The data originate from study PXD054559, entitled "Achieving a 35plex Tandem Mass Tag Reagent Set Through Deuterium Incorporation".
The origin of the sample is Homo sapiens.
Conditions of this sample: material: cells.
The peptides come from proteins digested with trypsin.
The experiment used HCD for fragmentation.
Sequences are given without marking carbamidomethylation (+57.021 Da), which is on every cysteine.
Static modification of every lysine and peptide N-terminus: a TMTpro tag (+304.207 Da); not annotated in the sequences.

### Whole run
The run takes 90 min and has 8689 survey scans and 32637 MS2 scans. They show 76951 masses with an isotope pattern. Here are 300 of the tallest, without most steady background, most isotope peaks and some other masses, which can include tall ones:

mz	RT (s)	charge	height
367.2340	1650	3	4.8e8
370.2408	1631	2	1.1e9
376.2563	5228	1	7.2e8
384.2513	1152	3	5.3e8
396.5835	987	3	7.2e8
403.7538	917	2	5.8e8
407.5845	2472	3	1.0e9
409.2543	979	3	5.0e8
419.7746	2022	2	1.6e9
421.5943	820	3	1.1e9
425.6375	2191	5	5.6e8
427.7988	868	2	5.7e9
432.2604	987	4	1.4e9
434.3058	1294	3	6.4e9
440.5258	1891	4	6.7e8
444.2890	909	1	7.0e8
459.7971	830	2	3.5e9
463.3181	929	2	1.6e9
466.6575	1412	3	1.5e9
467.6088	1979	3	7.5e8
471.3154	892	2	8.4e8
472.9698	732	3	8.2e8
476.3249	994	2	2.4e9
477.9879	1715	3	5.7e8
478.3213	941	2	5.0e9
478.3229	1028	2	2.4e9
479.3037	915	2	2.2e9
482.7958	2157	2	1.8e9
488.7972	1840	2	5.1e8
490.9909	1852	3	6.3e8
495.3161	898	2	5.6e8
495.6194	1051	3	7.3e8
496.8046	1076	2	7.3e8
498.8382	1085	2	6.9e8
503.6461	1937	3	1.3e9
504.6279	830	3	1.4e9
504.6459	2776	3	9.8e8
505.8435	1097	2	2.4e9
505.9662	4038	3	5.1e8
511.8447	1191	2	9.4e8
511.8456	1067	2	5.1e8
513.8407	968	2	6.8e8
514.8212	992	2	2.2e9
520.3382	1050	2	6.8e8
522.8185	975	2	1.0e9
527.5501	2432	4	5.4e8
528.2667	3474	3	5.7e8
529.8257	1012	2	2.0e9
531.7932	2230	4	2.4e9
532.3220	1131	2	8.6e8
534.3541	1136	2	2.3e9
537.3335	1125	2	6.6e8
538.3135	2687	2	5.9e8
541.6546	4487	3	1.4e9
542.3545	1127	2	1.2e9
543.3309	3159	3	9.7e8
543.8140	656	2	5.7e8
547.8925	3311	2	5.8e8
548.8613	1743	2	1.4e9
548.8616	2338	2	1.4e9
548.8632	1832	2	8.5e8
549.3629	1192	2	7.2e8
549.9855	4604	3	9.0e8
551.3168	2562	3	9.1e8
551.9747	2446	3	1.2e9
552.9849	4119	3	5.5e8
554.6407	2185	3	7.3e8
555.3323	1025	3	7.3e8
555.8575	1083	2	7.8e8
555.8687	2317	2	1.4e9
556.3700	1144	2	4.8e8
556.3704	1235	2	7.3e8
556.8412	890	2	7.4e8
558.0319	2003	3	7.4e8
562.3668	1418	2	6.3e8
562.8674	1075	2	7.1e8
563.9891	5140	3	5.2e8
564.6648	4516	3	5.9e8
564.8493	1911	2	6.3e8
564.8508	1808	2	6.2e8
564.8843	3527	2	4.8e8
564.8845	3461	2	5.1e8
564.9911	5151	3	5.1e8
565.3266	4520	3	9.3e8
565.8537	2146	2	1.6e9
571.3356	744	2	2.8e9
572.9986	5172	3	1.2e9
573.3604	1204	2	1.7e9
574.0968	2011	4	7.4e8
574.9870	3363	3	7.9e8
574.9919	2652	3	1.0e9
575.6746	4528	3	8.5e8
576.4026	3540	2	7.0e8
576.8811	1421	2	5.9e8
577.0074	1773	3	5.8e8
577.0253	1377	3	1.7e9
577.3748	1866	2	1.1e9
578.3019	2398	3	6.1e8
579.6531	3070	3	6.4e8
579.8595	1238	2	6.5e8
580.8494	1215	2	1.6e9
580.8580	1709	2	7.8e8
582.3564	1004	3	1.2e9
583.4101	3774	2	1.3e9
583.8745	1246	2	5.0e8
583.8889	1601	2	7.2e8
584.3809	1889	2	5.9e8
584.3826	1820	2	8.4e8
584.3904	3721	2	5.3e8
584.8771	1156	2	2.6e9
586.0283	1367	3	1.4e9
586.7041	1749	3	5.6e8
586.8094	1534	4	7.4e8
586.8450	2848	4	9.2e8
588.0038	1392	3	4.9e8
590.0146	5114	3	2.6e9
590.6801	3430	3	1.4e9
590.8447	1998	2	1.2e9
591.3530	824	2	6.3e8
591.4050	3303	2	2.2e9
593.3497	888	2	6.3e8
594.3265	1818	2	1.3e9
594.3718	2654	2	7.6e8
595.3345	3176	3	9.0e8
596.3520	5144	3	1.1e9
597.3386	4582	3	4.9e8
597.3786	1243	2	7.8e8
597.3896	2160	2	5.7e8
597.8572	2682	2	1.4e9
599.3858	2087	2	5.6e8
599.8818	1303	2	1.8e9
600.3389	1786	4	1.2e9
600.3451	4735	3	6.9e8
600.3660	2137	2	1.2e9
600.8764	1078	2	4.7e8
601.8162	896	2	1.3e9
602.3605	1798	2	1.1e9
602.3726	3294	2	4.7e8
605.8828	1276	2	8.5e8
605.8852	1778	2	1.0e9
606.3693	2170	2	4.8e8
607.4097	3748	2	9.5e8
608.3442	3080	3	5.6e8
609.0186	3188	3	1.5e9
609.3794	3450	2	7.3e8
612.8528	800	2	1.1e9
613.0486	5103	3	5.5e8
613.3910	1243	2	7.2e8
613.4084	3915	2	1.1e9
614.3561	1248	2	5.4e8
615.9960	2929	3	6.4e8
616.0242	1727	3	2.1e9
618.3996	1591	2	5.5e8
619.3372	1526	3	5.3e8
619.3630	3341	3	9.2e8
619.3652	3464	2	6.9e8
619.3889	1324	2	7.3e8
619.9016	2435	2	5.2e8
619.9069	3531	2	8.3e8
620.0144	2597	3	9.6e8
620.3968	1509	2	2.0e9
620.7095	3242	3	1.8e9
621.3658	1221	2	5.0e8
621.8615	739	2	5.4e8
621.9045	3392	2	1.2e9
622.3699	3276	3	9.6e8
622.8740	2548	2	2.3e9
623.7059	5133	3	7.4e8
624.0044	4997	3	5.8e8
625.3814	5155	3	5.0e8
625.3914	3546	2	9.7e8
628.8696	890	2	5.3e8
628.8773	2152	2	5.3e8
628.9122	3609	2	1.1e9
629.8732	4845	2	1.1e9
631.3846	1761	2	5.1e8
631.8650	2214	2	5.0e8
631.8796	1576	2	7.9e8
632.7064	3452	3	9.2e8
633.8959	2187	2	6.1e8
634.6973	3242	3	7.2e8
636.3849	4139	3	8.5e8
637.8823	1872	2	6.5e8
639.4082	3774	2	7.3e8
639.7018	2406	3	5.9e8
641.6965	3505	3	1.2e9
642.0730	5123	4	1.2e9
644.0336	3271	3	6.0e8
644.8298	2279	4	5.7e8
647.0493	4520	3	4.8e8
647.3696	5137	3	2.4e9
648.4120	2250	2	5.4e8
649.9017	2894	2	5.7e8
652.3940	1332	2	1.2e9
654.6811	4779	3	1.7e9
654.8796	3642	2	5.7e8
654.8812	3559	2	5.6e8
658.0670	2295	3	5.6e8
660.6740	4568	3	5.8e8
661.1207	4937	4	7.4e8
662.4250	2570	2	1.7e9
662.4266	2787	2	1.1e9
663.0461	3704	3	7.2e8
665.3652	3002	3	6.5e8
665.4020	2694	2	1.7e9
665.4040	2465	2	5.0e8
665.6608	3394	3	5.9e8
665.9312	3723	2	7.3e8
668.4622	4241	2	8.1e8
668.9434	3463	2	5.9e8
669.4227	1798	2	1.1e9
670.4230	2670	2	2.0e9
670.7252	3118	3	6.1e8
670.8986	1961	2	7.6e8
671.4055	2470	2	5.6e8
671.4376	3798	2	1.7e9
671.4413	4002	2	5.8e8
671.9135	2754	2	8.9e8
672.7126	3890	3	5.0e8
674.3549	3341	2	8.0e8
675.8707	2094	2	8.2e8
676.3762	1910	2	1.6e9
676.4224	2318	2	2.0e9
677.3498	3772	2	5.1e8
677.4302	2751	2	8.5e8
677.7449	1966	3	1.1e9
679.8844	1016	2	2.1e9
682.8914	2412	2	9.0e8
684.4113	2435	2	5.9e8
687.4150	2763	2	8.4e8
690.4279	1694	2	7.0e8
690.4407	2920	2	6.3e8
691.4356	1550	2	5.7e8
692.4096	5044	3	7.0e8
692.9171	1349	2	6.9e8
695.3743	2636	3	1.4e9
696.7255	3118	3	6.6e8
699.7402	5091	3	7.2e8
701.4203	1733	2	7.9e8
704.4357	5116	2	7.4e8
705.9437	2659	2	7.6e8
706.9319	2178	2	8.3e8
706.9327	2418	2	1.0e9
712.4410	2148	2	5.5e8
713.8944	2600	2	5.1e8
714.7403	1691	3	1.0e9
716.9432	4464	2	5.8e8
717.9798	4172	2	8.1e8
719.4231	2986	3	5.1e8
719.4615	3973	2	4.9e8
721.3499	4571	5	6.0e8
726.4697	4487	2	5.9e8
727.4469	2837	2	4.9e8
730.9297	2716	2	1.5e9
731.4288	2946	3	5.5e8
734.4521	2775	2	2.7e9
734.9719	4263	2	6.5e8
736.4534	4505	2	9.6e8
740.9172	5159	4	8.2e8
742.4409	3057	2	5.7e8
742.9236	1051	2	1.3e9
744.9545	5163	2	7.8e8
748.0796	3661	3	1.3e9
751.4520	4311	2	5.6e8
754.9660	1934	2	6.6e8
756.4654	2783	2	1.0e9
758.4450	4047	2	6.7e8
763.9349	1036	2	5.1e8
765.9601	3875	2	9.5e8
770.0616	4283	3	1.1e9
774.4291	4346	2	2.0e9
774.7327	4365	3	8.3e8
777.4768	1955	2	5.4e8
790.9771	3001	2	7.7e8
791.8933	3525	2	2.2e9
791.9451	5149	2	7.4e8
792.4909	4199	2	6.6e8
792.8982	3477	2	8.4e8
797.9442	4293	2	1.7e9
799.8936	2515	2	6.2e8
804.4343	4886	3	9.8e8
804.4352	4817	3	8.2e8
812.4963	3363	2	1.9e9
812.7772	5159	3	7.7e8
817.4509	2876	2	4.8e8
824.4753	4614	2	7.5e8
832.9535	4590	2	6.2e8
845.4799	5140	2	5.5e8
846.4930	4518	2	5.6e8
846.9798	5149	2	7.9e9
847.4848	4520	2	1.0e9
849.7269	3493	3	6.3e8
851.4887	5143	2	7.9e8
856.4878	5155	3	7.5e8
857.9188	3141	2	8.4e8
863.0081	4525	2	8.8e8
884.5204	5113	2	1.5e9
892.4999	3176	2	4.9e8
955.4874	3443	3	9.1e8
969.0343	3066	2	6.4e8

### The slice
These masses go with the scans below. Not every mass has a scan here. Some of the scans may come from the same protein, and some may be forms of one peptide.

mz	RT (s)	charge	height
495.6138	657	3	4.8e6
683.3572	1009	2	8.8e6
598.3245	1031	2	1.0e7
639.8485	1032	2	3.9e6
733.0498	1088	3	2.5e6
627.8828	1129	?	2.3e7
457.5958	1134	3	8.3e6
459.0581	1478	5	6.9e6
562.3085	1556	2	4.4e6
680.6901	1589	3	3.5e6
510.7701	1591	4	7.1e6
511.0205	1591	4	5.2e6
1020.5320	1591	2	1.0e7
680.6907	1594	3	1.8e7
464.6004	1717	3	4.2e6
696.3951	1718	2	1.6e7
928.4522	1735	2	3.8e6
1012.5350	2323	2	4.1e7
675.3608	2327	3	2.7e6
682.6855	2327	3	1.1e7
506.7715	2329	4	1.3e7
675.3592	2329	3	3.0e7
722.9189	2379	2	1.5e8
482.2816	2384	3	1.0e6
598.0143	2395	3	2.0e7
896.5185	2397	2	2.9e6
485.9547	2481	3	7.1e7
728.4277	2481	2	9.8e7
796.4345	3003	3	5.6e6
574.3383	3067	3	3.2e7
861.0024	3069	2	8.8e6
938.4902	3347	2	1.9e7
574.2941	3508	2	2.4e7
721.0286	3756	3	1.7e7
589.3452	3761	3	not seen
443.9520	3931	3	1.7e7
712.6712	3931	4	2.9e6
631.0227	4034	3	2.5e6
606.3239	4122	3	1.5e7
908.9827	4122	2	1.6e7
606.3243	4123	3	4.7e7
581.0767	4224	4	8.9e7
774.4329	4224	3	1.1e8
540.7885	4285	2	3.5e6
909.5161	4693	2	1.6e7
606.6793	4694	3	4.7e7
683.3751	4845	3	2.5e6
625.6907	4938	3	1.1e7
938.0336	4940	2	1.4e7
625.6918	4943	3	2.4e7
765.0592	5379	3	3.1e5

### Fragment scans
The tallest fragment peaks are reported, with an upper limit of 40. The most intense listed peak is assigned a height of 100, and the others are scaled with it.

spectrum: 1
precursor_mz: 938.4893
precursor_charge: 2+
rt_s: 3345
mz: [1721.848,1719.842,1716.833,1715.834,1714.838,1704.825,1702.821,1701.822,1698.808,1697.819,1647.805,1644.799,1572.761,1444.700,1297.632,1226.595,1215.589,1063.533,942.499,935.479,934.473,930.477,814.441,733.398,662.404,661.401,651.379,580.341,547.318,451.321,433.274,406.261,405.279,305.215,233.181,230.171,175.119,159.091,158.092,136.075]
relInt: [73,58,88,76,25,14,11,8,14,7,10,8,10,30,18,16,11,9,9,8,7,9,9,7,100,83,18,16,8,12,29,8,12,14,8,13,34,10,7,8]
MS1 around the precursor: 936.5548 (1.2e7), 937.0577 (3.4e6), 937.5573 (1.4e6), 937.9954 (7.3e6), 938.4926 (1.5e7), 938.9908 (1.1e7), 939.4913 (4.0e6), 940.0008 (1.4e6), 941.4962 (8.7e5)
Putative IDs: {"QFAYQNSWGLTTR": 0.99}
Peak identities:
ion	m/z
imm. Y	136.075
y1-NH3	158.092
imm. W	159.091
y1	175.119
tag ion	305.215
a1	405.279
b1	433.274
y5	547.318
b2	580.341
b3	651.379
y6	733.398
b4	814.441
y8	934.473
y8+i	935.479
b5	942.499

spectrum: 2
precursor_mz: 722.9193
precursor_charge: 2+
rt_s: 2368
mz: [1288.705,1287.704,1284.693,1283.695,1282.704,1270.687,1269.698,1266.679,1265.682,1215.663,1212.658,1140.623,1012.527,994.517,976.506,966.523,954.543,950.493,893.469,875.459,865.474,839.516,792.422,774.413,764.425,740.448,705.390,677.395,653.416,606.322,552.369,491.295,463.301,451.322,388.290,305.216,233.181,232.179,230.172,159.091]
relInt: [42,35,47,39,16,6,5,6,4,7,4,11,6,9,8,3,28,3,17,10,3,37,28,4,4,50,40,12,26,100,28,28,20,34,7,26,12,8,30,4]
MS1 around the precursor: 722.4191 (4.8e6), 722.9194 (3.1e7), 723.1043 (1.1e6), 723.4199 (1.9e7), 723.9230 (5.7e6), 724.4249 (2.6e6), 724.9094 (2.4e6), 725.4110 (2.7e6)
Putative IDs: {"WDVSTTK": 0.99}
Peak identities:
ion	m/z
imm. W	159.091
tag ion	305.216
y1	451.322
a1	463.301
b1	491.295
y2	552.369
b2	606.322
y3	653.416
a3	677.395
b3	705.390
y4	740.448
a4	764.425
b4-H2O	774.413
b4	792.422
y5	839.516
a5	865.474
b5-H2O	875.459
b5	893.469
y6	954.543
a6	966.523
b6-H2O	976.506
b6	994.517

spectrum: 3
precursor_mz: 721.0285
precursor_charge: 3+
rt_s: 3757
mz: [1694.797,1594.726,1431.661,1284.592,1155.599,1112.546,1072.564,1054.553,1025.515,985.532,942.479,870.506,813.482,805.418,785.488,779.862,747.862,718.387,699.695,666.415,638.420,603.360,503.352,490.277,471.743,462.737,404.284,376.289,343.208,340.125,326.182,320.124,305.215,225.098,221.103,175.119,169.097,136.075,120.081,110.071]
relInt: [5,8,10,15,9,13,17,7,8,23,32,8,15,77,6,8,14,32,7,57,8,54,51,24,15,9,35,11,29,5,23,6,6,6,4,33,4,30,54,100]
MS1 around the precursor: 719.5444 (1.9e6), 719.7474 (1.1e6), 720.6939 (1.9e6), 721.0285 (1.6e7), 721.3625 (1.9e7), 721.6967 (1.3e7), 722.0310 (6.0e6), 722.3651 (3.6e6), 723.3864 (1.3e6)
Putative IDs: {"VVYFGDSM[+15.9949]HSDIFPAR": 0.99}
Peak identities:
ion	m/z
imm. H	110.071
imm. F	120.081
imm. Y	136.075
internal PA	169.097
y1	175.119
internal HS	225.098
tag ion	305.215
internal FGD	320.124
y3-NH3	326.182
internal HSD	340.125
y3	343.208
a1	376.289
b1	404.284
y8-H2O^2	462.737
y8^2	471.743
y4	490.277
b2	503.352
y5	603.360
a3	638.420
b3	666.415
precursor-CH4SO^3	699.695
y6	718.387
b11^2	779.862
a4	785.488
y7	805.418
b4	813.482
b5	870.506
y8	942.479
b6	985.532
y9-CH4SO	1025.515
b7-H2O	1054.553
b7	1072.564
y10-CH4SO	1112.546
b8-CH4SO	1155.599
y12-CH4SO	1284.592
y13-CH4SO	1431.661
y14-CH4SO	1594.726

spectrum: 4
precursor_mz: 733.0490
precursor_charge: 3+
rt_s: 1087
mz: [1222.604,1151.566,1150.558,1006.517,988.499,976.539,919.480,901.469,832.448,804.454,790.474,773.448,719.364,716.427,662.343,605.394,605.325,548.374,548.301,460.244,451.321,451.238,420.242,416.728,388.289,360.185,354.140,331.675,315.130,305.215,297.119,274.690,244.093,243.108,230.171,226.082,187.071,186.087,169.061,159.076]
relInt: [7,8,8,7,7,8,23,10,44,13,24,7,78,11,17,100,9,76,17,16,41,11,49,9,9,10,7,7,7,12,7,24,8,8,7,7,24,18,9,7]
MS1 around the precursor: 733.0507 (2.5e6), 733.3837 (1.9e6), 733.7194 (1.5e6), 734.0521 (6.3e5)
Putative IDs: {"N[+0.9840]QGGGLSSSGAGEGQGPK": 0.98}
Peak identities:
ion	m/z
internal GE-CO	159.076
internal GE-H2O	169.061
internal QG	186.087
internal GE	187.071
internal GEG-H2O	226.082
internal QGG	243.108
internal GEG	244.093
y2^2	274.690
internal EGQ-H2O	297.119
tag ion	305.215
internal EGQ	315.130
b1	420.242
y1	451.321
b2	548.301
y2	548.374
b3	605.325
y3	605.394
b4	662.343
y4-NH3	716.427
b5	719.364
y5-NH3	773.448
y5	790.474
a6	804.454
b6	832.448
b7-H2O	901.469
b7	919.480
y7	976.539
b8-H2O	988.499
b8	1006.517
b10	1150.558
b10+i	1151.566

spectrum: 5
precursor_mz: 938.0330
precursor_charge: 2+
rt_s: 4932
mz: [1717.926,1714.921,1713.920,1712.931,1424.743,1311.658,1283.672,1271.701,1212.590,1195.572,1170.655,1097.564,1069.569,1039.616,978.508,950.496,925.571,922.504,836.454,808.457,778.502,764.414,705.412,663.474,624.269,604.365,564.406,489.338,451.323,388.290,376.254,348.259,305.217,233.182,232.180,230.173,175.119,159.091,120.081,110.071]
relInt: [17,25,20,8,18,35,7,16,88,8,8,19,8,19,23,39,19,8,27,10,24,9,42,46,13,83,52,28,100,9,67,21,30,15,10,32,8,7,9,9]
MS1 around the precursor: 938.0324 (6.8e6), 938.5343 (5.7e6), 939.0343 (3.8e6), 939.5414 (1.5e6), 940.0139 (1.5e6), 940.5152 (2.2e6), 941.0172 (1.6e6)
Putative IDs: {"ALDTMNFDVIK": 0.99}
Peak identities:
ion	m/z
imm. F	120.081
tag ion	305.217
a1	348.259
b1	376.254
y1	451.323
b2	489.338
y2	564.406
b3	604.365
y3	663.474
b4	705.412
y4	778.502
a5	808.457
b5	836.454
a6	922.504
y5	925.571
b6	950.496
y6	1039.616
a7	1069.569
b7	1097.564
y7	1170.655
b8-NH3	1195.572
b8	1212.590
y8	1271.701
a9	1283.672
b9	1311.658
b10	1424.743

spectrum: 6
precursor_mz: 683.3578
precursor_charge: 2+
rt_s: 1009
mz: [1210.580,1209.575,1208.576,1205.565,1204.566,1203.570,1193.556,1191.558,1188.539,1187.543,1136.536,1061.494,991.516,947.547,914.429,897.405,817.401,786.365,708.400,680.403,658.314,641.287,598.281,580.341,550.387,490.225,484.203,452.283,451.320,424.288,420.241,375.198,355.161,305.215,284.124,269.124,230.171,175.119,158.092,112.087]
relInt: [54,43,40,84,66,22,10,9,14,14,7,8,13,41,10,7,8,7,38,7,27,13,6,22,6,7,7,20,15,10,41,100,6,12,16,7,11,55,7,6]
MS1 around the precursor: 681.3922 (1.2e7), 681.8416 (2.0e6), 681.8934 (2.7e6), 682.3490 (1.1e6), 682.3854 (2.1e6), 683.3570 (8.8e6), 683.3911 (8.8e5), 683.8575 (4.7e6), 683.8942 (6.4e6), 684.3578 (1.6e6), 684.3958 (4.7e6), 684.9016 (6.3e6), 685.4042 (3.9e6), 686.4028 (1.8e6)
Putative IDs: {"FQQPADAER": 0.99}
Peak identities:
ion	m/z
imm. R-NH3	112.087
y1-NH3	158.092
y1	175.119
internal PAD	284.124
tag ion	305.215
internal PADA	355.161
y3	375.198
a1	424.288
b1	452.283
internal PADAE	484.203
y4	490.225
b2	580.341
y6-NH3	641.287
y6	658.314
a3	680.403
b3	708.400
y8-NH3	897.405
y8	914.429
b6	991.516

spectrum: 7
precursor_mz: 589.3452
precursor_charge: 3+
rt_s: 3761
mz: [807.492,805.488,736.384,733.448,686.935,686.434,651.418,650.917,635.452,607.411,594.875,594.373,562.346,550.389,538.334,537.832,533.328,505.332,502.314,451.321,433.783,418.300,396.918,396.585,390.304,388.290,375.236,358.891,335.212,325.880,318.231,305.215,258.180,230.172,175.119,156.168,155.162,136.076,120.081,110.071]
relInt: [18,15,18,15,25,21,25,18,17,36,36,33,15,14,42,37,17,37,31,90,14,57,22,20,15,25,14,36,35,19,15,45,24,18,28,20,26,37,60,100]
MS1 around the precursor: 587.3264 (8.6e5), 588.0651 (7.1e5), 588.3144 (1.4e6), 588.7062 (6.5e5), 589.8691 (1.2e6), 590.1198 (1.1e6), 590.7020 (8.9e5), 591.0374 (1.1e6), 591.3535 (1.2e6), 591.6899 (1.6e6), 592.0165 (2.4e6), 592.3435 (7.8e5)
Putative IDs: no peptide assigned

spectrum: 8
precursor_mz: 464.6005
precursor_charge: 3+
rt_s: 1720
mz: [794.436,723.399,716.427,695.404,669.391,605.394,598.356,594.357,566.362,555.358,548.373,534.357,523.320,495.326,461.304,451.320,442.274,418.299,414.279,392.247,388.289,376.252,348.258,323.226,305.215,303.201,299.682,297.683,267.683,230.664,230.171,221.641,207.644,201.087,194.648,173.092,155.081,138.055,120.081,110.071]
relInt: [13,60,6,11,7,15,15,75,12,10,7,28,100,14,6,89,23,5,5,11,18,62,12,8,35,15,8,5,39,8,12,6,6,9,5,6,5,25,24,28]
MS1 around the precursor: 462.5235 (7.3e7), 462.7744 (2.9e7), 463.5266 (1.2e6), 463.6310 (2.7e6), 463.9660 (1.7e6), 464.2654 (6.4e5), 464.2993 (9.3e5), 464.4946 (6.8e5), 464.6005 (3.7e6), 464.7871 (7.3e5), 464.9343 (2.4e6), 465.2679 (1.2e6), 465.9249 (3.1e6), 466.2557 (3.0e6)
Putative IDs: {"AFAEAM[+15.9949]K": 0.99}
Peak identities:
ion	m/z
imm. F	120.081
internal AE-CO	173.092
internal AE	201.087
y2-CH4SO^2	267.683
y2^2	299.682
tag ion	305.215
a1	348.258
b1	376.252
y1	451.320
a2	495.326
b2	523.320
y2-CH4SO	534.357
a3	566.362
b3	594.357
y2	598.356
y3-CH4SO	605.394
y3	669.391
a4	695.404
b4	723.399
b5	794.436

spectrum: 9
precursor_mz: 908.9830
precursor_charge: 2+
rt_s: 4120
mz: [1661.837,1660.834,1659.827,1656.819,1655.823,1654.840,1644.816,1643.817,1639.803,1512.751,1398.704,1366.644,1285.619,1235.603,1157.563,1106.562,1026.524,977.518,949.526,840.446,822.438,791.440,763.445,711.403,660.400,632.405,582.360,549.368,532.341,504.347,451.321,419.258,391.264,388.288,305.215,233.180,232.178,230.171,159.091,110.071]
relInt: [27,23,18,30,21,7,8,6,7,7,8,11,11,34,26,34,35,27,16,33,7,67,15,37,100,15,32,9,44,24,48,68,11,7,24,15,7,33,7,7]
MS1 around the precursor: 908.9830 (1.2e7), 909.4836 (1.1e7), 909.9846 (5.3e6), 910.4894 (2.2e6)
Putative IDs: {"NLQMWEEMK": 0.99}
Peak identities:
ion	m/z
imm. W	159.091
tag ion	305.215
a1	391.264
b1	419.258
y1	451.321
a2	504.347
b2	532.341
y2	582.360
a3	632.405
b3	660.400
y3	711.403
a4	763.445
b4	791.440
y4-H2O	822.438
y4	840.446
a5	949.526
b5	977.518
y5	1026.524
b6	1106.562
y6	1157.563
b7	1235.603
y7	1285.619
b8	1366.644
y8	1398.704

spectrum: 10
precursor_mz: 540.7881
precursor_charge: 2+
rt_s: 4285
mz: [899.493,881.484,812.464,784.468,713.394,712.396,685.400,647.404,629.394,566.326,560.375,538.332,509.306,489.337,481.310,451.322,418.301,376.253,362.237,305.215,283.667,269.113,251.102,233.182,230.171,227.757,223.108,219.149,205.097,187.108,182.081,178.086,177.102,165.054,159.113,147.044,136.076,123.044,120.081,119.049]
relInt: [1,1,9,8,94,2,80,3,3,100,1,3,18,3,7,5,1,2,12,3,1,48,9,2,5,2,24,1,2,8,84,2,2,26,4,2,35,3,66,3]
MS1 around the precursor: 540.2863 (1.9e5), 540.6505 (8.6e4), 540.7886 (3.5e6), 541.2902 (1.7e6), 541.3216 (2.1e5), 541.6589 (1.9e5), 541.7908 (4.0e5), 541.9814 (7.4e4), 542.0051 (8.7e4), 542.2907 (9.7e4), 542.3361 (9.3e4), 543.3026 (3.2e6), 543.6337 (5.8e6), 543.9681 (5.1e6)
Putative IDs: {"GFGFVSY": 0.99}
Peak identities:
ion	m/z
imm. F	120.081
imm. Y	136.076
internal VS-CO	159.113
internal FG-CO	177.102
y1	182.081
internal VS	187.108
internal FG	205.097
y2-H2O	251.102
y2	269.113
tag ion	305.215
b1	362.237
a2	481.310
b2	509.306
a3	538.332
b3	566.326
a4	685.400
b4	713.394
a5	784.468
b5	812.464
b6-H2O	881.484
b6	899.493

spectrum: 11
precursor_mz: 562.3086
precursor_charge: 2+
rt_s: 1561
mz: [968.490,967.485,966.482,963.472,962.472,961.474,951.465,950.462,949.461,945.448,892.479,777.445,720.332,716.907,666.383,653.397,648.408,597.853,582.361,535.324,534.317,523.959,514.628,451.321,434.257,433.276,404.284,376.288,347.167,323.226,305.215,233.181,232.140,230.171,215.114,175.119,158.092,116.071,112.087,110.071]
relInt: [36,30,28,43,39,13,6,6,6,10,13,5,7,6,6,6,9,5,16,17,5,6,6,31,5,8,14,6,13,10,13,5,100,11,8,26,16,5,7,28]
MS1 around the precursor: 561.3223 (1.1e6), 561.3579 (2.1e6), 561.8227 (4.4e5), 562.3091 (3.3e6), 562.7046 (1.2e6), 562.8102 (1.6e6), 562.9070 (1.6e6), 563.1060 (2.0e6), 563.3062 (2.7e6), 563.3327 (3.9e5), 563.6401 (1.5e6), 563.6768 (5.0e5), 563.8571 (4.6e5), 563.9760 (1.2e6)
Putative IDs: {"VMLEDGR": 0.99}
Peak identities:
ion	m/z
imm. R-NH3	112.087
y1-NH3	158.092
y1	175.119
y2-NH3	215.114
y2	232.140
tag ion	305.215
y3	347.167
a1	376.288
b1	404.284
b2	535.324
b3	648.408
y6	720.332
b4	777.445
b5	892.479

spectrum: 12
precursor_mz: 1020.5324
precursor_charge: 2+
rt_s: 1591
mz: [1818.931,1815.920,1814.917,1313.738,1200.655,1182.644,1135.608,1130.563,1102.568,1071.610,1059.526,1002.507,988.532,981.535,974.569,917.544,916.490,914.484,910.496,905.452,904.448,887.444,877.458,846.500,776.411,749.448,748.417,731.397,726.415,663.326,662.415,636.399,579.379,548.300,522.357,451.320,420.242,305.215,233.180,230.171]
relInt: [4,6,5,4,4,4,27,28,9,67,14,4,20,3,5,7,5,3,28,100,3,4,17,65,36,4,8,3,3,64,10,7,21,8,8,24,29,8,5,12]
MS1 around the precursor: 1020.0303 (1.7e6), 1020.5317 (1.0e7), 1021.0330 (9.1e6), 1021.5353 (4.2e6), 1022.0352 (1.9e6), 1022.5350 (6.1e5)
Putative IDs: {"DQDLEPGAPSM[+15.9949]GAK": 0.99}
Peak identities:
ion	m/z
tag ion	305.215
b1	420.242
y1	451.320
y2	522.357
b2	548.300
y3	579.379
y4-CH4SO	662.415
b3	663.326
y4	726.415
a4	748.417
y5-CH4SO	749.448
b4	776.411
y6-CH4SO	846.500
a5	877.458
b5-H2O	887.444
b5	905.452
y6	910.496
y7	981.535
precursor-CH4SO^2	988.532
b6	1002.507
b7	1059.526
y9-CH4SO	1071.610
a8	1102.568
b8	1130.563
y9	1135.608
y10-CH4SO	1200.655
y11-CH4SO	1313.738

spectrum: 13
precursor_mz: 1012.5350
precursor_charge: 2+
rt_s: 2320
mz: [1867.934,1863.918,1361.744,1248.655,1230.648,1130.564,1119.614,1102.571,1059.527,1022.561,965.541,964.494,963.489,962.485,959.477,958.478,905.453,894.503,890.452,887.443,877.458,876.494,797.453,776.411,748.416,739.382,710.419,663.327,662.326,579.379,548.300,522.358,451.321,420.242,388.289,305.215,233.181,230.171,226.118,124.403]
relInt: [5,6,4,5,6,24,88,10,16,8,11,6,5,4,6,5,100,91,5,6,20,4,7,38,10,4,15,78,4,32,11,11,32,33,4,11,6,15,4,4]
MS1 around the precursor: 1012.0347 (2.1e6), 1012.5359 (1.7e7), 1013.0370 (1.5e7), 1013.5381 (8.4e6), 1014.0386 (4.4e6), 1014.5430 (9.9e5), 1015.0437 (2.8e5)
Relative to scan 12, this peptide measures about 15.99 Da lighter. Recurring here: scan 12's b3, b4, b5, b7, b8, y1, y2 and y3. Shifted by that mass: scan 12's y4 to 710.419, y6 to 894.503, y7 to 965.541, y9 to 1119.614.
Putative IDs: {"DQDLEPGAPSMGAK": 0.99}
Peak identities:
ion	m/z
internal PGA	226.118
tag ion	305.215
b1	420.242
y1	451.321
y2	522.358
b2	548.300
y3	579.379
b3	663.327
y4	710.419
a4	748.416
b4	776.411
y5	797.453
y6-H2O	876.494
a5	877.458
b5-H2O	887.443
y6	894.503
b5	905.453
y7	965.541
y8	1022.561
b7	1059.527
a8	1102.571
y9	1119.614
b8	1130.564
y10-H2O	1230.648
y10	1248.655
y11	1361.744

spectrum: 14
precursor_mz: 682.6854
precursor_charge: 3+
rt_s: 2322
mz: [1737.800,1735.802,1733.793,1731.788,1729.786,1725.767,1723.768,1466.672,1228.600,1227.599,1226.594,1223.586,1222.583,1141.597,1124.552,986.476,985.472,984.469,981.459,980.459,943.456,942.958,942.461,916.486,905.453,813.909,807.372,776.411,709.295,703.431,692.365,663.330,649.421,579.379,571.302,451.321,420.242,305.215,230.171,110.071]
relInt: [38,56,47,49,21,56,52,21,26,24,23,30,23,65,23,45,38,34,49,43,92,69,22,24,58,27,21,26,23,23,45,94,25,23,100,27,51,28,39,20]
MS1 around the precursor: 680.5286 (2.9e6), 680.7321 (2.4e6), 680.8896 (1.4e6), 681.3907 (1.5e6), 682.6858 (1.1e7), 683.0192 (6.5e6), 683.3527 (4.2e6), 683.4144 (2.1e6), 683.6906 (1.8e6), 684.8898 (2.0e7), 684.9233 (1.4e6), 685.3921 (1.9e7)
Putative IDs: unassigned

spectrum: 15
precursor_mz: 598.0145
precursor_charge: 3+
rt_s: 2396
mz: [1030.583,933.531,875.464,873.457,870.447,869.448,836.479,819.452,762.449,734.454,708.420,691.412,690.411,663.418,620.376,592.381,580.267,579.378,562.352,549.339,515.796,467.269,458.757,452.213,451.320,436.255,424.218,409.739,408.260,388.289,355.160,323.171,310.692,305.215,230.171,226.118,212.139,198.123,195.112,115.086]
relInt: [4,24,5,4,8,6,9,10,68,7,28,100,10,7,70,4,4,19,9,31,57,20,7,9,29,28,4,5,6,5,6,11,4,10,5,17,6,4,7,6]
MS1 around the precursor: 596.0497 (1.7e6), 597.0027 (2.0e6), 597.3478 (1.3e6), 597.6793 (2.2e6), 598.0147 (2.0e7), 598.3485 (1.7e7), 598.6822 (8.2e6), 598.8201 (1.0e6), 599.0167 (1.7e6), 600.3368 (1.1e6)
Putative IDs: {"MLAAAPPQEQK": 0.99}
Peak identities:
ion	m/z
internal PP	195.112
internal PQ-CO	198.123
internal PQ	226.118
tag ion	305.215
internal PPQ	323.171
internal PQE	355.160
a1	408.260
y4-H2O^2	409.739
b1	436.255
y1	451.320
internal PPQE	452.213
y5-NH3^2	458.757
y5^2	467.269
y6^2	515.796
b2	549.339
y2-NH3	562.352
y2	579.378
a3	592.381
b3	620.376
a4	663.418
y3-H2O	690.411
b4	691.412
y3	708.420
a5	734.454
b5	762.449
y4-NH3	819.452
y4	836.479
y5	933.531
y6	1030.583

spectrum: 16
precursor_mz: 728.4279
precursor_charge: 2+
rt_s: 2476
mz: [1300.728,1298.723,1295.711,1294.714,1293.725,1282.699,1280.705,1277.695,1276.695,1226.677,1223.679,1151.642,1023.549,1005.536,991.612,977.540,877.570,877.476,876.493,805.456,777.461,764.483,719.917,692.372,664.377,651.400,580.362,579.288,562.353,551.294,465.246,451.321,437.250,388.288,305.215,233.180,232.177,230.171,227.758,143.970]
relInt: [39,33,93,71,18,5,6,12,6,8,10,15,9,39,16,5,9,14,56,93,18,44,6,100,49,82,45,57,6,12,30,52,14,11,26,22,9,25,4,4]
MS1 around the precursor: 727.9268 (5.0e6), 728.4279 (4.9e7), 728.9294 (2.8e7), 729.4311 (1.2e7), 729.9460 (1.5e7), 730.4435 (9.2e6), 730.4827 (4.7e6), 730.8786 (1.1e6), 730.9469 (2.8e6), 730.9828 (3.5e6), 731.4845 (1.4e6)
Putative IDs: {"CNLLAEK": 0.99}
Peak identities:
ion	m/z
tag ion	305.215
a1	437.250
y1	451.321
b1	465.246
a2	551.294
y2-H2O	562.353
b2	579.288
y2	580.362
y3	651.400
a3	664.377
b3	692.372
precursor-NH3^2	719.917
y4	764.483
a4	777.461
b4	805.456
b5	876.493
y5	877.570
a6	977.540
y6	991.612
b6	1005.536

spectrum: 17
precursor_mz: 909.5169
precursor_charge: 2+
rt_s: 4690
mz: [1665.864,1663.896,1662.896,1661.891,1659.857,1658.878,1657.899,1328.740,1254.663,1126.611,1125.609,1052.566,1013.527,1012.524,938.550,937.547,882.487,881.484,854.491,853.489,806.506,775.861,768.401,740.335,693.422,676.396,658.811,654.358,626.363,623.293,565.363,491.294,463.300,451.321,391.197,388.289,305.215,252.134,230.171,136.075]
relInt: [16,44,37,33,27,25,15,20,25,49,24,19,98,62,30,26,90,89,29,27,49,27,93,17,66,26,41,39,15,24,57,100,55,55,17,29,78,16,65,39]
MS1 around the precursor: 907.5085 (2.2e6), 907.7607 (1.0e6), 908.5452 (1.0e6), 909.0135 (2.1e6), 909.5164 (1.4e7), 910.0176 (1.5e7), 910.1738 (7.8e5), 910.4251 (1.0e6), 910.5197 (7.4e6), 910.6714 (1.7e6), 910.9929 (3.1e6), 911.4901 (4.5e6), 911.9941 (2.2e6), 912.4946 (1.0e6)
Putative IDs: {"WYNLMIQNK": 0.99}
Peak identities:
ion	m/z
imm. Y	136.075
tag ion	305.215
internal YNL	391.197
y1	451.321
a1	463.300
b1	491.294
y2	565.363
a2	626.363
b2	654.358
y3-NH3	676.396
y3	693.422
b3	768.401
y4	806.506
a4	853.489
a4+i	854.491
b4	881.484
b4+i	882.487
y5	937.547
y5+i	938.550
b5	1012.524
b6	1125.609

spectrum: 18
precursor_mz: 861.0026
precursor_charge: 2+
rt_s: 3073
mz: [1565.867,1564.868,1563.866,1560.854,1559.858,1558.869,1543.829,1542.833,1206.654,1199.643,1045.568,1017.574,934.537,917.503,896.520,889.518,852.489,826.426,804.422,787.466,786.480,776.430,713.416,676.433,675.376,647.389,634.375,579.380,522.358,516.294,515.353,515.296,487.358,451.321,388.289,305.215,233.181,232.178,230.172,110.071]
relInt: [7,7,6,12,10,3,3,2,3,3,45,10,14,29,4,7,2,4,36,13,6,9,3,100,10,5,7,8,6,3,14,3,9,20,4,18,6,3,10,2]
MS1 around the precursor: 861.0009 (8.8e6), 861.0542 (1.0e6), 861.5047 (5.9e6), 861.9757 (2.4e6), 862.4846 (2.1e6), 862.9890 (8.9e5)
Putative IDs: {"PLCELQPGAK": 0.99}
Peak identities:
ion	m/z
tag ion	305.215
y1	451.321
a2	487.358
y7-NH3^2	515.296
b2	515.353
y2	522.358
y3	579.380
a3	647.389
b3	675.376
y4	676.433
a4	776.430
y5-NH3	787.466
b4	804.422
precursor-NH3^2	852.489
a5	889.518
b5	917.503
a6	1017.574
b6	1045.568
b8	1199.643
y8	1206.654

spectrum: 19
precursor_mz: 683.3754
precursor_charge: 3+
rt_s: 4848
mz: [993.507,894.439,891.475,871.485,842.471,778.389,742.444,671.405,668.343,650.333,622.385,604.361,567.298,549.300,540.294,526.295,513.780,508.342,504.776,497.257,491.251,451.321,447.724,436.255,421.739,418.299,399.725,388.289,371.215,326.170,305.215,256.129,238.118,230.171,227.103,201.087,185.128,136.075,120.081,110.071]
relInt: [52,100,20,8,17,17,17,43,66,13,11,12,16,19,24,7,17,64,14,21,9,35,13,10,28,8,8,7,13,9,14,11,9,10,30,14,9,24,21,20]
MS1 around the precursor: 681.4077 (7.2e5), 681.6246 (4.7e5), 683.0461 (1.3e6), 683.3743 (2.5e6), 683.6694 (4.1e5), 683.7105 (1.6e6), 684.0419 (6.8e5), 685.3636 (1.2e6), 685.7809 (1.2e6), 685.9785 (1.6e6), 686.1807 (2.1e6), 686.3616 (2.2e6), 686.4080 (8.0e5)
Putative IDs: {"MMTPEVLAEAYGK": 0.99}
Peak identities:
ion	m/z
imm. Y	136.075
internal LA	185.128
internal AE	201.087
internal PE	227.103
tag ion	305.215
internal PEV	326.170
b1	436.255
y1	451.321
y2	508.342
b2	567.298
b3-H2O	650.333
b3	668.343
y3	671.405
y4	742.444
y5	871.485
b5	894.439
b6	993.507

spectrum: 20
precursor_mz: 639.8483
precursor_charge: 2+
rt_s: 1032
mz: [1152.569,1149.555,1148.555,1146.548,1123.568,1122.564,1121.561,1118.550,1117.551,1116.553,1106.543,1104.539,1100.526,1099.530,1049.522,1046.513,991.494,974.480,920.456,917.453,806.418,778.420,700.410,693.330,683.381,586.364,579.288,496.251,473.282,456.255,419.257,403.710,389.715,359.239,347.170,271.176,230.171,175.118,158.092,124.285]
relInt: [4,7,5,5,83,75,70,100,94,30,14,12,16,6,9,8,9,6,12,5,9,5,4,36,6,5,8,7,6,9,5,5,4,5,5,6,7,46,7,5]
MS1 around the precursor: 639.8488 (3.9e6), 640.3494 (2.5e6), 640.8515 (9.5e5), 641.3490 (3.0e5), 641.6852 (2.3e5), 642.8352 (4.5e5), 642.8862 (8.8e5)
Putative IDs: {"GGCNINAIR": 0.99}
Peak identities:
ion	m/z
y1-NH3	158.092
y1	175.118
y2-NH3	271.176
y3	359.239
b2	419.257
y4-NH3	456.255
y4	473.282
b3	579.288
y5	586.364
y6-NH3	683.381
b4	693.330
y6	700.410
a5	778.420
b5	806.418
y8	917.453
b6	920.456
b7	991.494

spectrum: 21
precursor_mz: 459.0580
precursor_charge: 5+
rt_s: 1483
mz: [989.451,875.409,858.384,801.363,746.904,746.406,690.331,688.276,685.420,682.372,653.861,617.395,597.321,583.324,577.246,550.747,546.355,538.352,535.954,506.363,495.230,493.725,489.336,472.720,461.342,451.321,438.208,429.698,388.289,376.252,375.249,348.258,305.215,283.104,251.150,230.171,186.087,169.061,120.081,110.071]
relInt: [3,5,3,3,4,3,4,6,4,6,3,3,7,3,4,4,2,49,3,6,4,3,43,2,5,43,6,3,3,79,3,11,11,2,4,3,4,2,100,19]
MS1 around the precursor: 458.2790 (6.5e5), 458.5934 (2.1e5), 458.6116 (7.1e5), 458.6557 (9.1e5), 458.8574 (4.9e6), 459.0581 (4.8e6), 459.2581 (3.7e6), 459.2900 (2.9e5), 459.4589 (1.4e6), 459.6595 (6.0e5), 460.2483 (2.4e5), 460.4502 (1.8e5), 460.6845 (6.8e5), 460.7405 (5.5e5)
Putative IDs: {"AIQGGTSHHLGQNFSK via the M+1 peak": 0.99}
Peak identities:
ion	m/z
imm. H	110.071
imm. F	120.081
internal QG	186.087
internal HL	251.150
tag ion	305.215
a1	348.258
b1	376.252
y1	451.321
a2	461.342
b2	489.336
b13^3	535.954
y2	538.352
b9^2	597.321
b3	617.395
b10^2	653.861
b11^2	682.372
y3	685.420
b12^2	746.406
b12^2+i	746.904

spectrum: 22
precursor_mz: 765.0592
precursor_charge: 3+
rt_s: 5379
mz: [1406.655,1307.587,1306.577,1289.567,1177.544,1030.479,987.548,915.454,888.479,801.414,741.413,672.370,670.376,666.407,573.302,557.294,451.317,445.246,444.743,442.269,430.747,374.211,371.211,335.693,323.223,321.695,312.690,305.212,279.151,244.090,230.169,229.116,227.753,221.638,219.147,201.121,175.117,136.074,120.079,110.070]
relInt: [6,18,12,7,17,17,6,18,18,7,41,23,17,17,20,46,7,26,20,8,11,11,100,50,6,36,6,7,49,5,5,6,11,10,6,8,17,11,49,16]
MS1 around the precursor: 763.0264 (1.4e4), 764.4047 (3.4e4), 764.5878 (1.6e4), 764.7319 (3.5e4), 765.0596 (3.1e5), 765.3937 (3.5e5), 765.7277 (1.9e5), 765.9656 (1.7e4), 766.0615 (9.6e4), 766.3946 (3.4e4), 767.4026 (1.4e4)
Putative IDs: {"HDIAFVEFDNEVQAGAAR": 0.99}
Peak identities:
ion	m/z
imm. H	110.070
imm. F	120.079
y1	175.117
internal DI-CO	201.121
b1^2	221.638
internal DI	229.116
internal NE	244.090
b2^2	279.151
tag ion	305.212
b3^2	335.693
b4^2	371.211
y4	374.211
b1	442.269
b5^2	444.743
y5	445.246
b2	557.294
y6	573.302
b3	670.376
y7	672.370
b4	741.413
y8	801.414
b5	888.479
y9	915.454
b6	987.548
y10	1030.479
y11	1177.544
y12-NH3	1289.567
y12	1306.577
y12+i	1307.587

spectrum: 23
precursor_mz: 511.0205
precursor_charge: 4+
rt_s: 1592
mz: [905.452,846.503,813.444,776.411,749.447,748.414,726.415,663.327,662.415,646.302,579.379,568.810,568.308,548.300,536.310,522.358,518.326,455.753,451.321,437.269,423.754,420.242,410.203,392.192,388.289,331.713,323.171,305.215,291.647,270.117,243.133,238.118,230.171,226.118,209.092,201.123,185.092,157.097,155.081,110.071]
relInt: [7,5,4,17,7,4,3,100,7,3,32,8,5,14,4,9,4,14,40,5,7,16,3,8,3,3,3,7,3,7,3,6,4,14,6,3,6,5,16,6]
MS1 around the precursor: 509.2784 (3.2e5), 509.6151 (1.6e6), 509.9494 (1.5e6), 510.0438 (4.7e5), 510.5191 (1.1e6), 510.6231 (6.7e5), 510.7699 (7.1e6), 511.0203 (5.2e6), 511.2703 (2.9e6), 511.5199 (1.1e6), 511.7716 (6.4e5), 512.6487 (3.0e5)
Putative IDs: {"DQDLEPGAPSM[+15.9949]GAK via the M+1 peak": 0.99}
Peak identities:
ion	m/z
internal PG	155.081
internal PS-CO	157.097
internal PS	185.092
internal PGA	226.118
internal LE	243.133
tag ion	305.215
internal PGAP	323.171
internal PGAPS	410.203
b1	420.242
y6-CH4SO^2	423.754
y1	451.321
y6^2	455.753
y2	522.358
y9-CH4SO^2	536.310
b2	548.300
y9^2	568.308
y9^2+i	568.810
y3	579.379
b3-NH3	646.302
y4-CH4SO	662.415
b3	663.327
y4	726.415
a4	748.414
y5-CH4SO	749.447
b4	776.411
y5	813.444
y6-CH4SO	846.503
b5	905.452

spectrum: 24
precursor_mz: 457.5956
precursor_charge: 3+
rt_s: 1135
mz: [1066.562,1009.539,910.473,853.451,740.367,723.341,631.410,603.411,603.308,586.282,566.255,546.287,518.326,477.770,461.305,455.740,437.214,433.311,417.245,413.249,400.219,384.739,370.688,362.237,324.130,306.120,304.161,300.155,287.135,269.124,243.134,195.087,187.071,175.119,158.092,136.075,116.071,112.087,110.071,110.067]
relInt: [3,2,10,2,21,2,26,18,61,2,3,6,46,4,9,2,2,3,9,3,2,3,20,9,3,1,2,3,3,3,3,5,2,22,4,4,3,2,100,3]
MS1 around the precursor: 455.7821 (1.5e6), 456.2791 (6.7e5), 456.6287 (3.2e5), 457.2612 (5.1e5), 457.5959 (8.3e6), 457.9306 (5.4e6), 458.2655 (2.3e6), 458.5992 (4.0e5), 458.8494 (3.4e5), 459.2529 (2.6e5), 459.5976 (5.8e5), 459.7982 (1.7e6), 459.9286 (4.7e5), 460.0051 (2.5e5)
Putative IDs: {"GVGLHGELER": 0.99}
Peak identities:
ion	m/z
imm. H	110.071
imm. R-NH3	112.087
y1-NH3	158.092
y1	175.119
internal GE	187.071
internal HG	195.087
internal EL	243.134
y2-NH3	287.135
internal GEL	300.155
y2	304.161
internal HGE-H2O	306.120
internal HGE	324.130
b1	362.237
y6^2	370.688
b5^2	384.739
y3-NH3	400.219
b6^2	413.249
y3	417.245
a2	433.311
internal LHGE	437.214
y8^2	455.740
b2	461.305
b7^2	477.770
b3	518.326
y4	546.287
y5-NH3	586.282
y5	603.308
a4	603.411
b4	631.410
y6-NH3	723.341
y6	740.367
y7	853.451
y8	910.473
y9	1009.539

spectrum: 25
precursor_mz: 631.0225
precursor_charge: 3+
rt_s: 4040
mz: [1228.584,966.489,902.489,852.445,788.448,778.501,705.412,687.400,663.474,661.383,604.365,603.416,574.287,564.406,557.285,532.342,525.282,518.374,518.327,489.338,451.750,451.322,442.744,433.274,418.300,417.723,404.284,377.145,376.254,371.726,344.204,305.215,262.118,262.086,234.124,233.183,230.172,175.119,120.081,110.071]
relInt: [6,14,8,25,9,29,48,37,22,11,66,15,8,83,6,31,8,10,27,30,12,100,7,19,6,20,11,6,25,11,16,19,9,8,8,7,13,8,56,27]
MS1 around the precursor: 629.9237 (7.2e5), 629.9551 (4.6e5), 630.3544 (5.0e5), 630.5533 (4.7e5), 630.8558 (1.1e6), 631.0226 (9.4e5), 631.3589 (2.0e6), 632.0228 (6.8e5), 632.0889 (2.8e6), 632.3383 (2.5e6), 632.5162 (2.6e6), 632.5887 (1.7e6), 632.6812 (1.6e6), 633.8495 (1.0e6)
Relative to scan 5, this peptide measures about 15.99 Da heavier. Recurring here: scan 5's b1, b2, b3, b4, y1, y2, y3 and y4. Moved by the same mass: scan 5's b5 to 852.445, b6 to 966.489, b8 to 1228.584.
Putative IDs: {"ALDTM[+15.9949]NFDVIK": 0.99}
Peak identities:
ion	m/z
imm. F	120.081
internal NF-CO	234.124
internal M[+15.9949]N	262.086
internal NF	262.118
tag ion	305.215
b1	376.254
internal NFD	377.145
y1	451.322
b2	489.338
y2	564.406
b3	604.365
y3	663.474
b4-H2O	687.400
b4	705.412
y4	778.501
b5-CH4SO	788.448
b5	852.445
b6-CH4SO	902.489
b6	966.489
b8	1228.584

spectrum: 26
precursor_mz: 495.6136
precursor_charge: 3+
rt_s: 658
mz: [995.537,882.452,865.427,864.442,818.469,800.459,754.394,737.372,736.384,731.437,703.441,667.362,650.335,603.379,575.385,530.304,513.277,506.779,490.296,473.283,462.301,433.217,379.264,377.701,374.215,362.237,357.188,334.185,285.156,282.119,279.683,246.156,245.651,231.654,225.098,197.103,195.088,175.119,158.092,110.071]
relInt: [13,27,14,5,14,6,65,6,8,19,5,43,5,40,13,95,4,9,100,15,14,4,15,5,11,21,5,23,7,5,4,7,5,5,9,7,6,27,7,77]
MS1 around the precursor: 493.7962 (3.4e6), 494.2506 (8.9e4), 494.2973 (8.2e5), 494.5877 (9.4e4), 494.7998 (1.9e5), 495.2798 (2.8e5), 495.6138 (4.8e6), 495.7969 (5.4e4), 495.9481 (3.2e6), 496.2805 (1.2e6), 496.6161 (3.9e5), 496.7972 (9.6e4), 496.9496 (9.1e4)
Putative IDs: {"GQLQSHGVQAR": 0.99}
Peak identities:
ion	m/z
imm. H	110.071
y1-NH3	158.092
y1	175.119
internal HG	195.088
internal SH-CO	197.103
internal SH	225.098
y2	246.156
internal SHG	282.119
internal GVQ	285.156
y6^2	334.185
y3-NH3	357.188
b1	362.237
y3	374.215
y7^2	377.701
y8-NH3^2	433.217
a2	462.301
y4	473.283
b2	490.296
b7^2	506.779
y5-NH3	513.277
y5	530.304
a3	575.385
b3	603.379
y6-NH3	650.335
y6	667.362
a4	703.441
b4	731.437
y7-H2O	736.384
y7-NH3	737.372
y7	754.394
b5-H2O	800.459
b5	818.469
y8-H2O	864.442
y8-NH3	865.427
y8	882.452
y9	995.537

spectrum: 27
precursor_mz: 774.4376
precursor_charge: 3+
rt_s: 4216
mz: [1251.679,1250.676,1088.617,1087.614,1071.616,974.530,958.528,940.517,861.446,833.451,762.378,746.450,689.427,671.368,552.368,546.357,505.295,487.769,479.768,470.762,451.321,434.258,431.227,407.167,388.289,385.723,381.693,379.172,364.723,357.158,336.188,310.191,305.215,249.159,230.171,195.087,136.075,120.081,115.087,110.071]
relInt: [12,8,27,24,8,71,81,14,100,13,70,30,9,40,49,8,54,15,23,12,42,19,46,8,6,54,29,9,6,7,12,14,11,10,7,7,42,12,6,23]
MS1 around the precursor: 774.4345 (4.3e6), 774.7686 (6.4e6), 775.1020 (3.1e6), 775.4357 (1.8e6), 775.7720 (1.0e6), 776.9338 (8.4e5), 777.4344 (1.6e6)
Putative IDs: {"EAPCVLIYIPDGHTK": 0.90}
Peak identities:
ion	m/z
imm. H	110.071
imm. Y	136.075
internal GH	195.087
tag ion	305.215
internal PCV	357.158
y4-H2O^2	364.723
internal PDGH	407.167
b1	434.258
y1	451.321
y6-H2O^2	470.762
y6^2	479.768
b2	505.295
y2	552.368
y3	689.427
y4	746.450
b4	762.378
a5	833.451
b5	861.446
y6-H2O	940.517
y6	958.528
b6	974.530
y7	1071.616
b7	1087.614
b7+i	1088.617
b8	1250.676
b8+i	1251.679

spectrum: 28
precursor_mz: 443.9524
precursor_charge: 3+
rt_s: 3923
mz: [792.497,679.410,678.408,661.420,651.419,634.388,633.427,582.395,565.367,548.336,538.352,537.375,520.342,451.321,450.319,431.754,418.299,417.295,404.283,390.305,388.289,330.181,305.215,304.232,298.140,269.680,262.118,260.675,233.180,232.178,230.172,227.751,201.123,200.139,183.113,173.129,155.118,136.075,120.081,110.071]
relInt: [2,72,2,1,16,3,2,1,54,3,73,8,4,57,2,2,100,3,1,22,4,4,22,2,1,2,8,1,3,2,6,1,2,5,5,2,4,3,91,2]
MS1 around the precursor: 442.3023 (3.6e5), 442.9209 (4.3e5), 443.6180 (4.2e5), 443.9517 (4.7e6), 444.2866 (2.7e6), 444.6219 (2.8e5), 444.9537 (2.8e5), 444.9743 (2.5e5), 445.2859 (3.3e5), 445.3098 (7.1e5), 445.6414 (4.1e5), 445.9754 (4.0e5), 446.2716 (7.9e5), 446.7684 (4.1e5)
Putative IDs: {"FLLGGSK": 0.70}
Peak identities:
ion	m/z
imm. F	120.081
y2-H2O^2	260.675
y2^2	269.680
tag ion	305.215
y1	451.321
y2-H2O	520.342
a2	537.375
y2	538.352
b2	565.367
y4-H2O	634.388
b5	792.497

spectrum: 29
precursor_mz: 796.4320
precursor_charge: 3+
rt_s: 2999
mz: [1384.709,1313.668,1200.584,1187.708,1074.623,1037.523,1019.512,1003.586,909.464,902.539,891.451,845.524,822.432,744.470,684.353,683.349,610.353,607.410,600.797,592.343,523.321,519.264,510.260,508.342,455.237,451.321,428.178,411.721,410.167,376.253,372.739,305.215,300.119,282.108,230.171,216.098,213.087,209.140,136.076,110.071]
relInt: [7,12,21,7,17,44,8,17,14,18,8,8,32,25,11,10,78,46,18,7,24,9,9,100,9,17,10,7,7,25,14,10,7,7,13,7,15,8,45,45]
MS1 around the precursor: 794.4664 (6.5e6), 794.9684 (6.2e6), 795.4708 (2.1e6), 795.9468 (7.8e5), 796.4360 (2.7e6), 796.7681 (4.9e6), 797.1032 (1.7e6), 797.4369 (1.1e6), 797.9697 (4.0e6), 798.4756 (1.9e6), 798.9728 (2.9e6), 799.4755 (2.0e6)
Putative IDs: {"AFSPDSQYLATGTHVGK": 0.99}
Peak identities:
ion	m/z
imm. H	110.071
imm. Y	136.076
internal PD	213.087
internal SQ	216.098
internal SPD-H2O	282.108
internal SPD	300.119
tag ion	305.215
y4^2	372.739
b1	376.253
internal PDSQ	428.178
y1	451.321
y2	508.342
b2	523.321
b3-H2O	592.343
y3	607.410
b3	610.353
y4	744.470
b5	822.432
y5	845.524
b6-H2O	891.451
y6	902.539
b6	909.464
y7	1003.586
b7-H2O	1019.512
b7	1037.523
y8	1074.623
y9	1187.708
b8	1200.584
b9	1313.668
b10	1384.709

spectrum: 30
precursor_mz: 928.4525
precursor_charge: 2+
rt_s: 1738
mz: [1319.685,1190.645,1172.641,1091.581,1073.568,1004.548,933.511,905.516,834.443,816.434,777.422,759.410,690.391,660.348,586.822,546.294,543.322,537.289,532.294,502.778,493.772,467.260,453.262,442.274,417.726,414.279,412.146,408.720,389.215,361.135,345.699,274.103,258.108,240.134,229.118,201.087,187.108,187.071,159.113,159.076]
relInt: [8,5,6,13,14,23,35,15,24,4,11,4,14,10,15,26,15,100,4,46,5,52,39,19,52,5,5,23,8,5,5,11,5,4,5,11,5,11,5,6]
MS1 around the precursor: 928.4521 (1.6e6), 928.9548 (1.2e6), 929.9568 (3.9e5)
Putative IDs: {"HTFSGVASVESSSGEA": 0.99}
Peak identities:
ion	m/z
internal AS	159.076
internal SV-CO	159.113
internal GE	187.071
internal SV	187.108
y2-H2O	201.087
internal VE	229.118
y3-H2O	258.108
internal SGE	274.103
internal SSGE	361.135
a1	414.279
b1	442.274
b8-H2O^2	537.289
b2	543.322
b8^2	546.294
b9-H2O^2	586.822
b10^2	660.348
b3	690.391
b4-H2O	759.410
b4	777.422
b5-H2O	816.434
b5	834.443
a6	905.516
b6	933.511
b7	1004.548
b8-H2O	1073.568
b8	1091.581
b9-H2O	1172.641
b9	1190.645
b10	1319.685

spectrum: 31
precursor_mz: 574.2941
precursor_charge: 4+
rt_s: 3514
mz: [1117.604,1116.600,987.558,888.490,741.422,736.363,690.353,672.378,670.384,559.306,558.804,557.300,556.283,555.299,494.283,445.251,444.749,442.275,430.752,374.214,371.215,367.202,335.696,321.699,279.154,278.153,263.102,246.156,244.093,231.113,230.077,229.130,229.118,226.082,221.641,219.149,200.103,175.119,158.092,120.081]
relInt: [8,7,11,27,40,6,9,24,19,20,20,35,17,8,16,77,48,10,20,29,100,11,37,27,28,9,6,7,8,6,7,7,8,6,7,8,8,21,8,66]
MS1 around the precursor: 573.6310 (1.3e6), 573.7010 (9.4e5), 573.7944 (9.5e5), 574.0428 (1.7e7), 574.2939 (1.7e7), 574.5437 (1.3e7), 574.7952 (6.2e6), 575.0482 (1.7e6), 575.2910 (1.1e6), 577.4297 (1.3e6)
Putative IDs: {"HDIAFVEFDNEVQAGAAR via the M+1 peak": 0.98}
Peak identities:
ion	m/z
imm. F	120.081
y1-NH3	158.092
y1	175.119
internal QA	200.103
b1^2	221.641
internal NE-H2O	226.082
internal DI	229.118
y2-NH3	229.130
internal DN	230.077
internal NE	244.093
y2	246.156
internal FD	263.102
b2^2	279.154
b3^2	335.696
b4^2	371.215
y4	374.214
b1	442.275
b5^2	444.749
y5	445.251
b6^2	494.283
y6-NH3	556.283
b2	557.300
b7^2	558.804
b7^2+i	559.306
b3	670.384
y7	672.378
b4	741.422
b5	888.490
b6	987.558
b7	1116.600
b7+i	1117.604

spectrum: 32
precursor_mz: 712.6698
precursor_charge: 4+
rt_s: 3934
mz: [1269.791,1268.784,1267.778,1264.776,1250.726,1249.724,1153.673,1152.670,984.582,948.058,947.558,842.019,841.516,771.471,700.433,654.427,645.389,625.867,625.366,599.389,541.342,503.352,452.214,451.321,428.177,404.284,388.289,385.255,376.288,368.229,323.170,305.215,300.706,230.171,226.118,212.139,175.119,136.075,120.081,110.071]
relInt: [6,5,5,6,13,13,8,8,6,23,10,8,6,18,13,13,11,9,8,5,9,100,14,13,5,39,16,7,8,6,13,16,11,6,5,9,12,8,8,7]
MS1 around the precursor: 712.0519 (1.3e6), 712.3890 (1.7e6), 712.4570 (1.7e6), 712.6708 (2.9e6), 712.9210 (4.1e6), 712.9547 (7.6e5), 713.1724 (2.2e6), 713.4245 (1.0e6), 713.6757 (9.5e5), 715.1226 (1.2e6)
Putative IDs: {"VVPPQEPDKPPANVATTLPIR": 0.99}
Peak identities:
ion	m/z
y1	175.119
internal PQ	226.118
tag ion	305.215
internal PPQ	323.170
y3-NH3	368.229
a1	376.288
y3	385.255
b1	404.284
internal PPQE	452.214
b2	503.352
y5	599.389
y12^2	625.366
y12^2+i	625.867
internal PDK	645.389
y6	700.433
y7	771.471
y13^2	841.516
y13^2+i	842.019
y15^2	947.558
y15^2+i	948.058
y9	984.582
y11	1152.670
y11+i	1153.673
y12	1249.724
y12+i	1250.726

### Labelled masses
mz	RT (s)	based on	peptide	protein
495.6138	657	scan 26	GQLQSHGVQAR	RBM10
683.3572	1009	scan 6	FQQPADAER	PABPC4 (or a close relative)
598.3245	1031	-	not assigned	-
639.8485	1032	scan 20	GGCNINAIR	ANKRD17
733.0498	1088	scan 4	N[+0.9840]QGGGLSSSGAGEGQGPK	EPRS1
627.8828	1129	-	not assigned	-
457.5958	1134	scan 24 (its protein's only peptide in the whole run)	GVGLHGELER	UFSP1 (rests on one peptide)
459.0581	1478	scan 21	AIQGGTSHHLGQNFSK via the M+1 peak	EPRS1
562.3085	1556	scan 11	VMLEDGR	PABPC4
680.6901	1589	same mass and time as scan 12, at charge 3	DQDLEPGAPSM[+15.9949]GAK	EPRS1
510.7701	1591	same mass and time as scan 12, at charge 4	DQDLEPGAPSM[+15.9949]GAK	EPRS1
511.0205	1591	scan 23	DQDLEPGAPSM[+15.9949]GAK via the M+1 peak	EPRS1
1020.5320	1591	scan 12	DQDLEPGAPSM[+15.9949]GAK	EPRS1
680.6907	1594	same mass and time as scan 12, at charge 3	DQDLEPGAPSM[+15.9949]GAK	EPRS1
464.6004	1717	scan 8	AFAEAM[+15.9949]K	ALDH5A1
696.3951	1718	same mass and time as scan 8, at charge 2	AFAEAM[+15.9949]K	ALDH5A1
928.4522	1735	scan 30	HTFSGVASVESSSGEA	AHSG of Bos taurus, a contaminant
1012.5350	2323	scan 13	DQDLEPGAPSMGAK	EPRS1
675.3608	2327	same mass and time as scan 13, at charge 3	DQDLEPGAPSMGAK	EPRS1
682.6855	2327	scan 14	not assigned	-
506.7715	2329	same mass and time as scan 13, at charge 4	DQDLEPGAPSMGAK	EPRS1
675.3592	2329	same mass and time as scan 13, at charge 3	DQDLEPGAPSMGAK	EPRS1
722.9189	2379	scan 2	WDVSTTK	EPRS1
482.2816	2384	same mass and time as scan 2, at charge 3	WDVSTTK	EPRS1
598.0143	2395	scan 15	MLAAAPPQEQK	PABPC4
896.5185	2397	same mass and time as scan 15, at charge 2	MLAAAPPQEQK	PABPC4
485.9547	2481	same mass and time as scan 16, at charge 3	CNLLAEK	AHSG of Bos taurus, a contaminant
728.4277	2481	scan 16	CNLLAEK	AHSG of Bos taurus, a contaminant
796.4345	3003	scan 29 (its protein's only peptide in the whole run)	AFSPDSQYLATGTHVGK	SKIC8 (rests on one peptide)
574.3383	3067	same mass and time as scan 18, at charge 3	PLCELQPGAK	EPRS1
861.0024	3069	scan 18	PLCELQPGAK	EPRS1
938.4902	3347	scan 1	QFAYQNSWGLTTR	EPRS1
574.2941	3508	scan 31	HDIAFVEFDNEVQAGAAR via the M+1 peak	SNRPA
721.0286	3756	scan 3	VVYFGDSM[+15.9949]HSDIFPAR	NT5DC1
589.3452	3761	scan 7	not assigned	-
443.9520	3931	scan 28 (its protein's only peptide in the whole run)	FLLGGSK (uncertain)	GARRE1, if the peptide is right (rests on one peptide)
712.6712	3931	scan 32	VVPPQEPDKPPANVATTLPIR	ANKRD17
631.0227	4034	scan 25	ALDTM[+15.9949]NFDVIK	PABPC4 (or a close relative)
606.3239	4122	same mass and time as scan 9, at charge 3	NLQMWEEMK	EPRS1
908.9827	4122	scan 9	NLQMWEEMK	EPRS1
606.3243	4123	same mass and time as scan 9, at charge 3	NLQMWEEMK	EPRS1
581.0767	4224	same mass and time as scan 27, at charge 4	EAPCVLIYIPDGHTK	EPRS1
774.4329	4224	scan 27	EAPCVLIYIPDGHTK	EPRS1
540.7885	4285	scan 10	GFGFVSY	PABPC4
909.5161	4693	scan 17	WYNLMIQNK	ALDH5A1
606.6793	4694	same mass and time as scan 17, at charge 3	WYNLMIQNK	ALDH5A1
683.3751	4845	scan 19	MMTPEVLAEAYGK	NT5DC1
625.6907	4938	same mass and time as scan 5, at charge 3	ALDTMNFDVIK	PABPC4 (or a close relative)
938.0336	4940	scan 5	ALDTMNFDVIK	PABPC4 (or a close relative)
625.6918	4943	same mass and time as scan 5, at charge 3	ALDTMNFDVIK	PABPC4 (or a close relative)
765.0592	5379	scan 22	HDIAFVEFDNEVQAGAAR	SNRPA

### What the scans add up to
- Scans 1, 2, 4, 9, 12, 13, 18, 21, 23 and 27: 8 peptides of Bifunctional glutamate/proline--tRNA ligase (EPRS1, P07814). These scans cover residues 167-173, 319-327, 694-708, 992-1009, 1235-1250, 1266-1278, 1464-1477 and 1485-1494 of its 1512 residues.
- Scans 3 and 19: 2 peptides of 5'-nucleotidase domain-containing protein 1 (NT5DC1, Q5TFE4). These scans cover residues 93-105 and 308-323 of its 455 residues.
- Scans 5, 6, 10, 11, 15 and 25: 5 peptides of Polyadenylate-binding protein 4 (PABPC4, Q13310). These scans cover residues 59-78, 232-238, 325-331 and 558-568 of its 644 residues. 2 of the peptides could also come from a close relative.
- Scans 8 and 17: 2 peptides of Succinate-semialdehyde dehydrogenase, mitochondrial (ALDH5A1, P51649). These scans cover residues 127-135 and 359-365 of its 535 residues.
- Scans 16 and 30: 2 peptides of Alpha-2-HS-glycoprotein (AHSG, P12763, Bos taurus), a common contaminant. These scans cover residues 219-225 and 313-328 of its 359 residues.
- Scans 20 and 32: 2 peptides of Ankyrin repeat domain-containing protein 17 (ANKRD17, O75179). These scans cover residues 755-775 and 1744-1752 of its 2603 residues.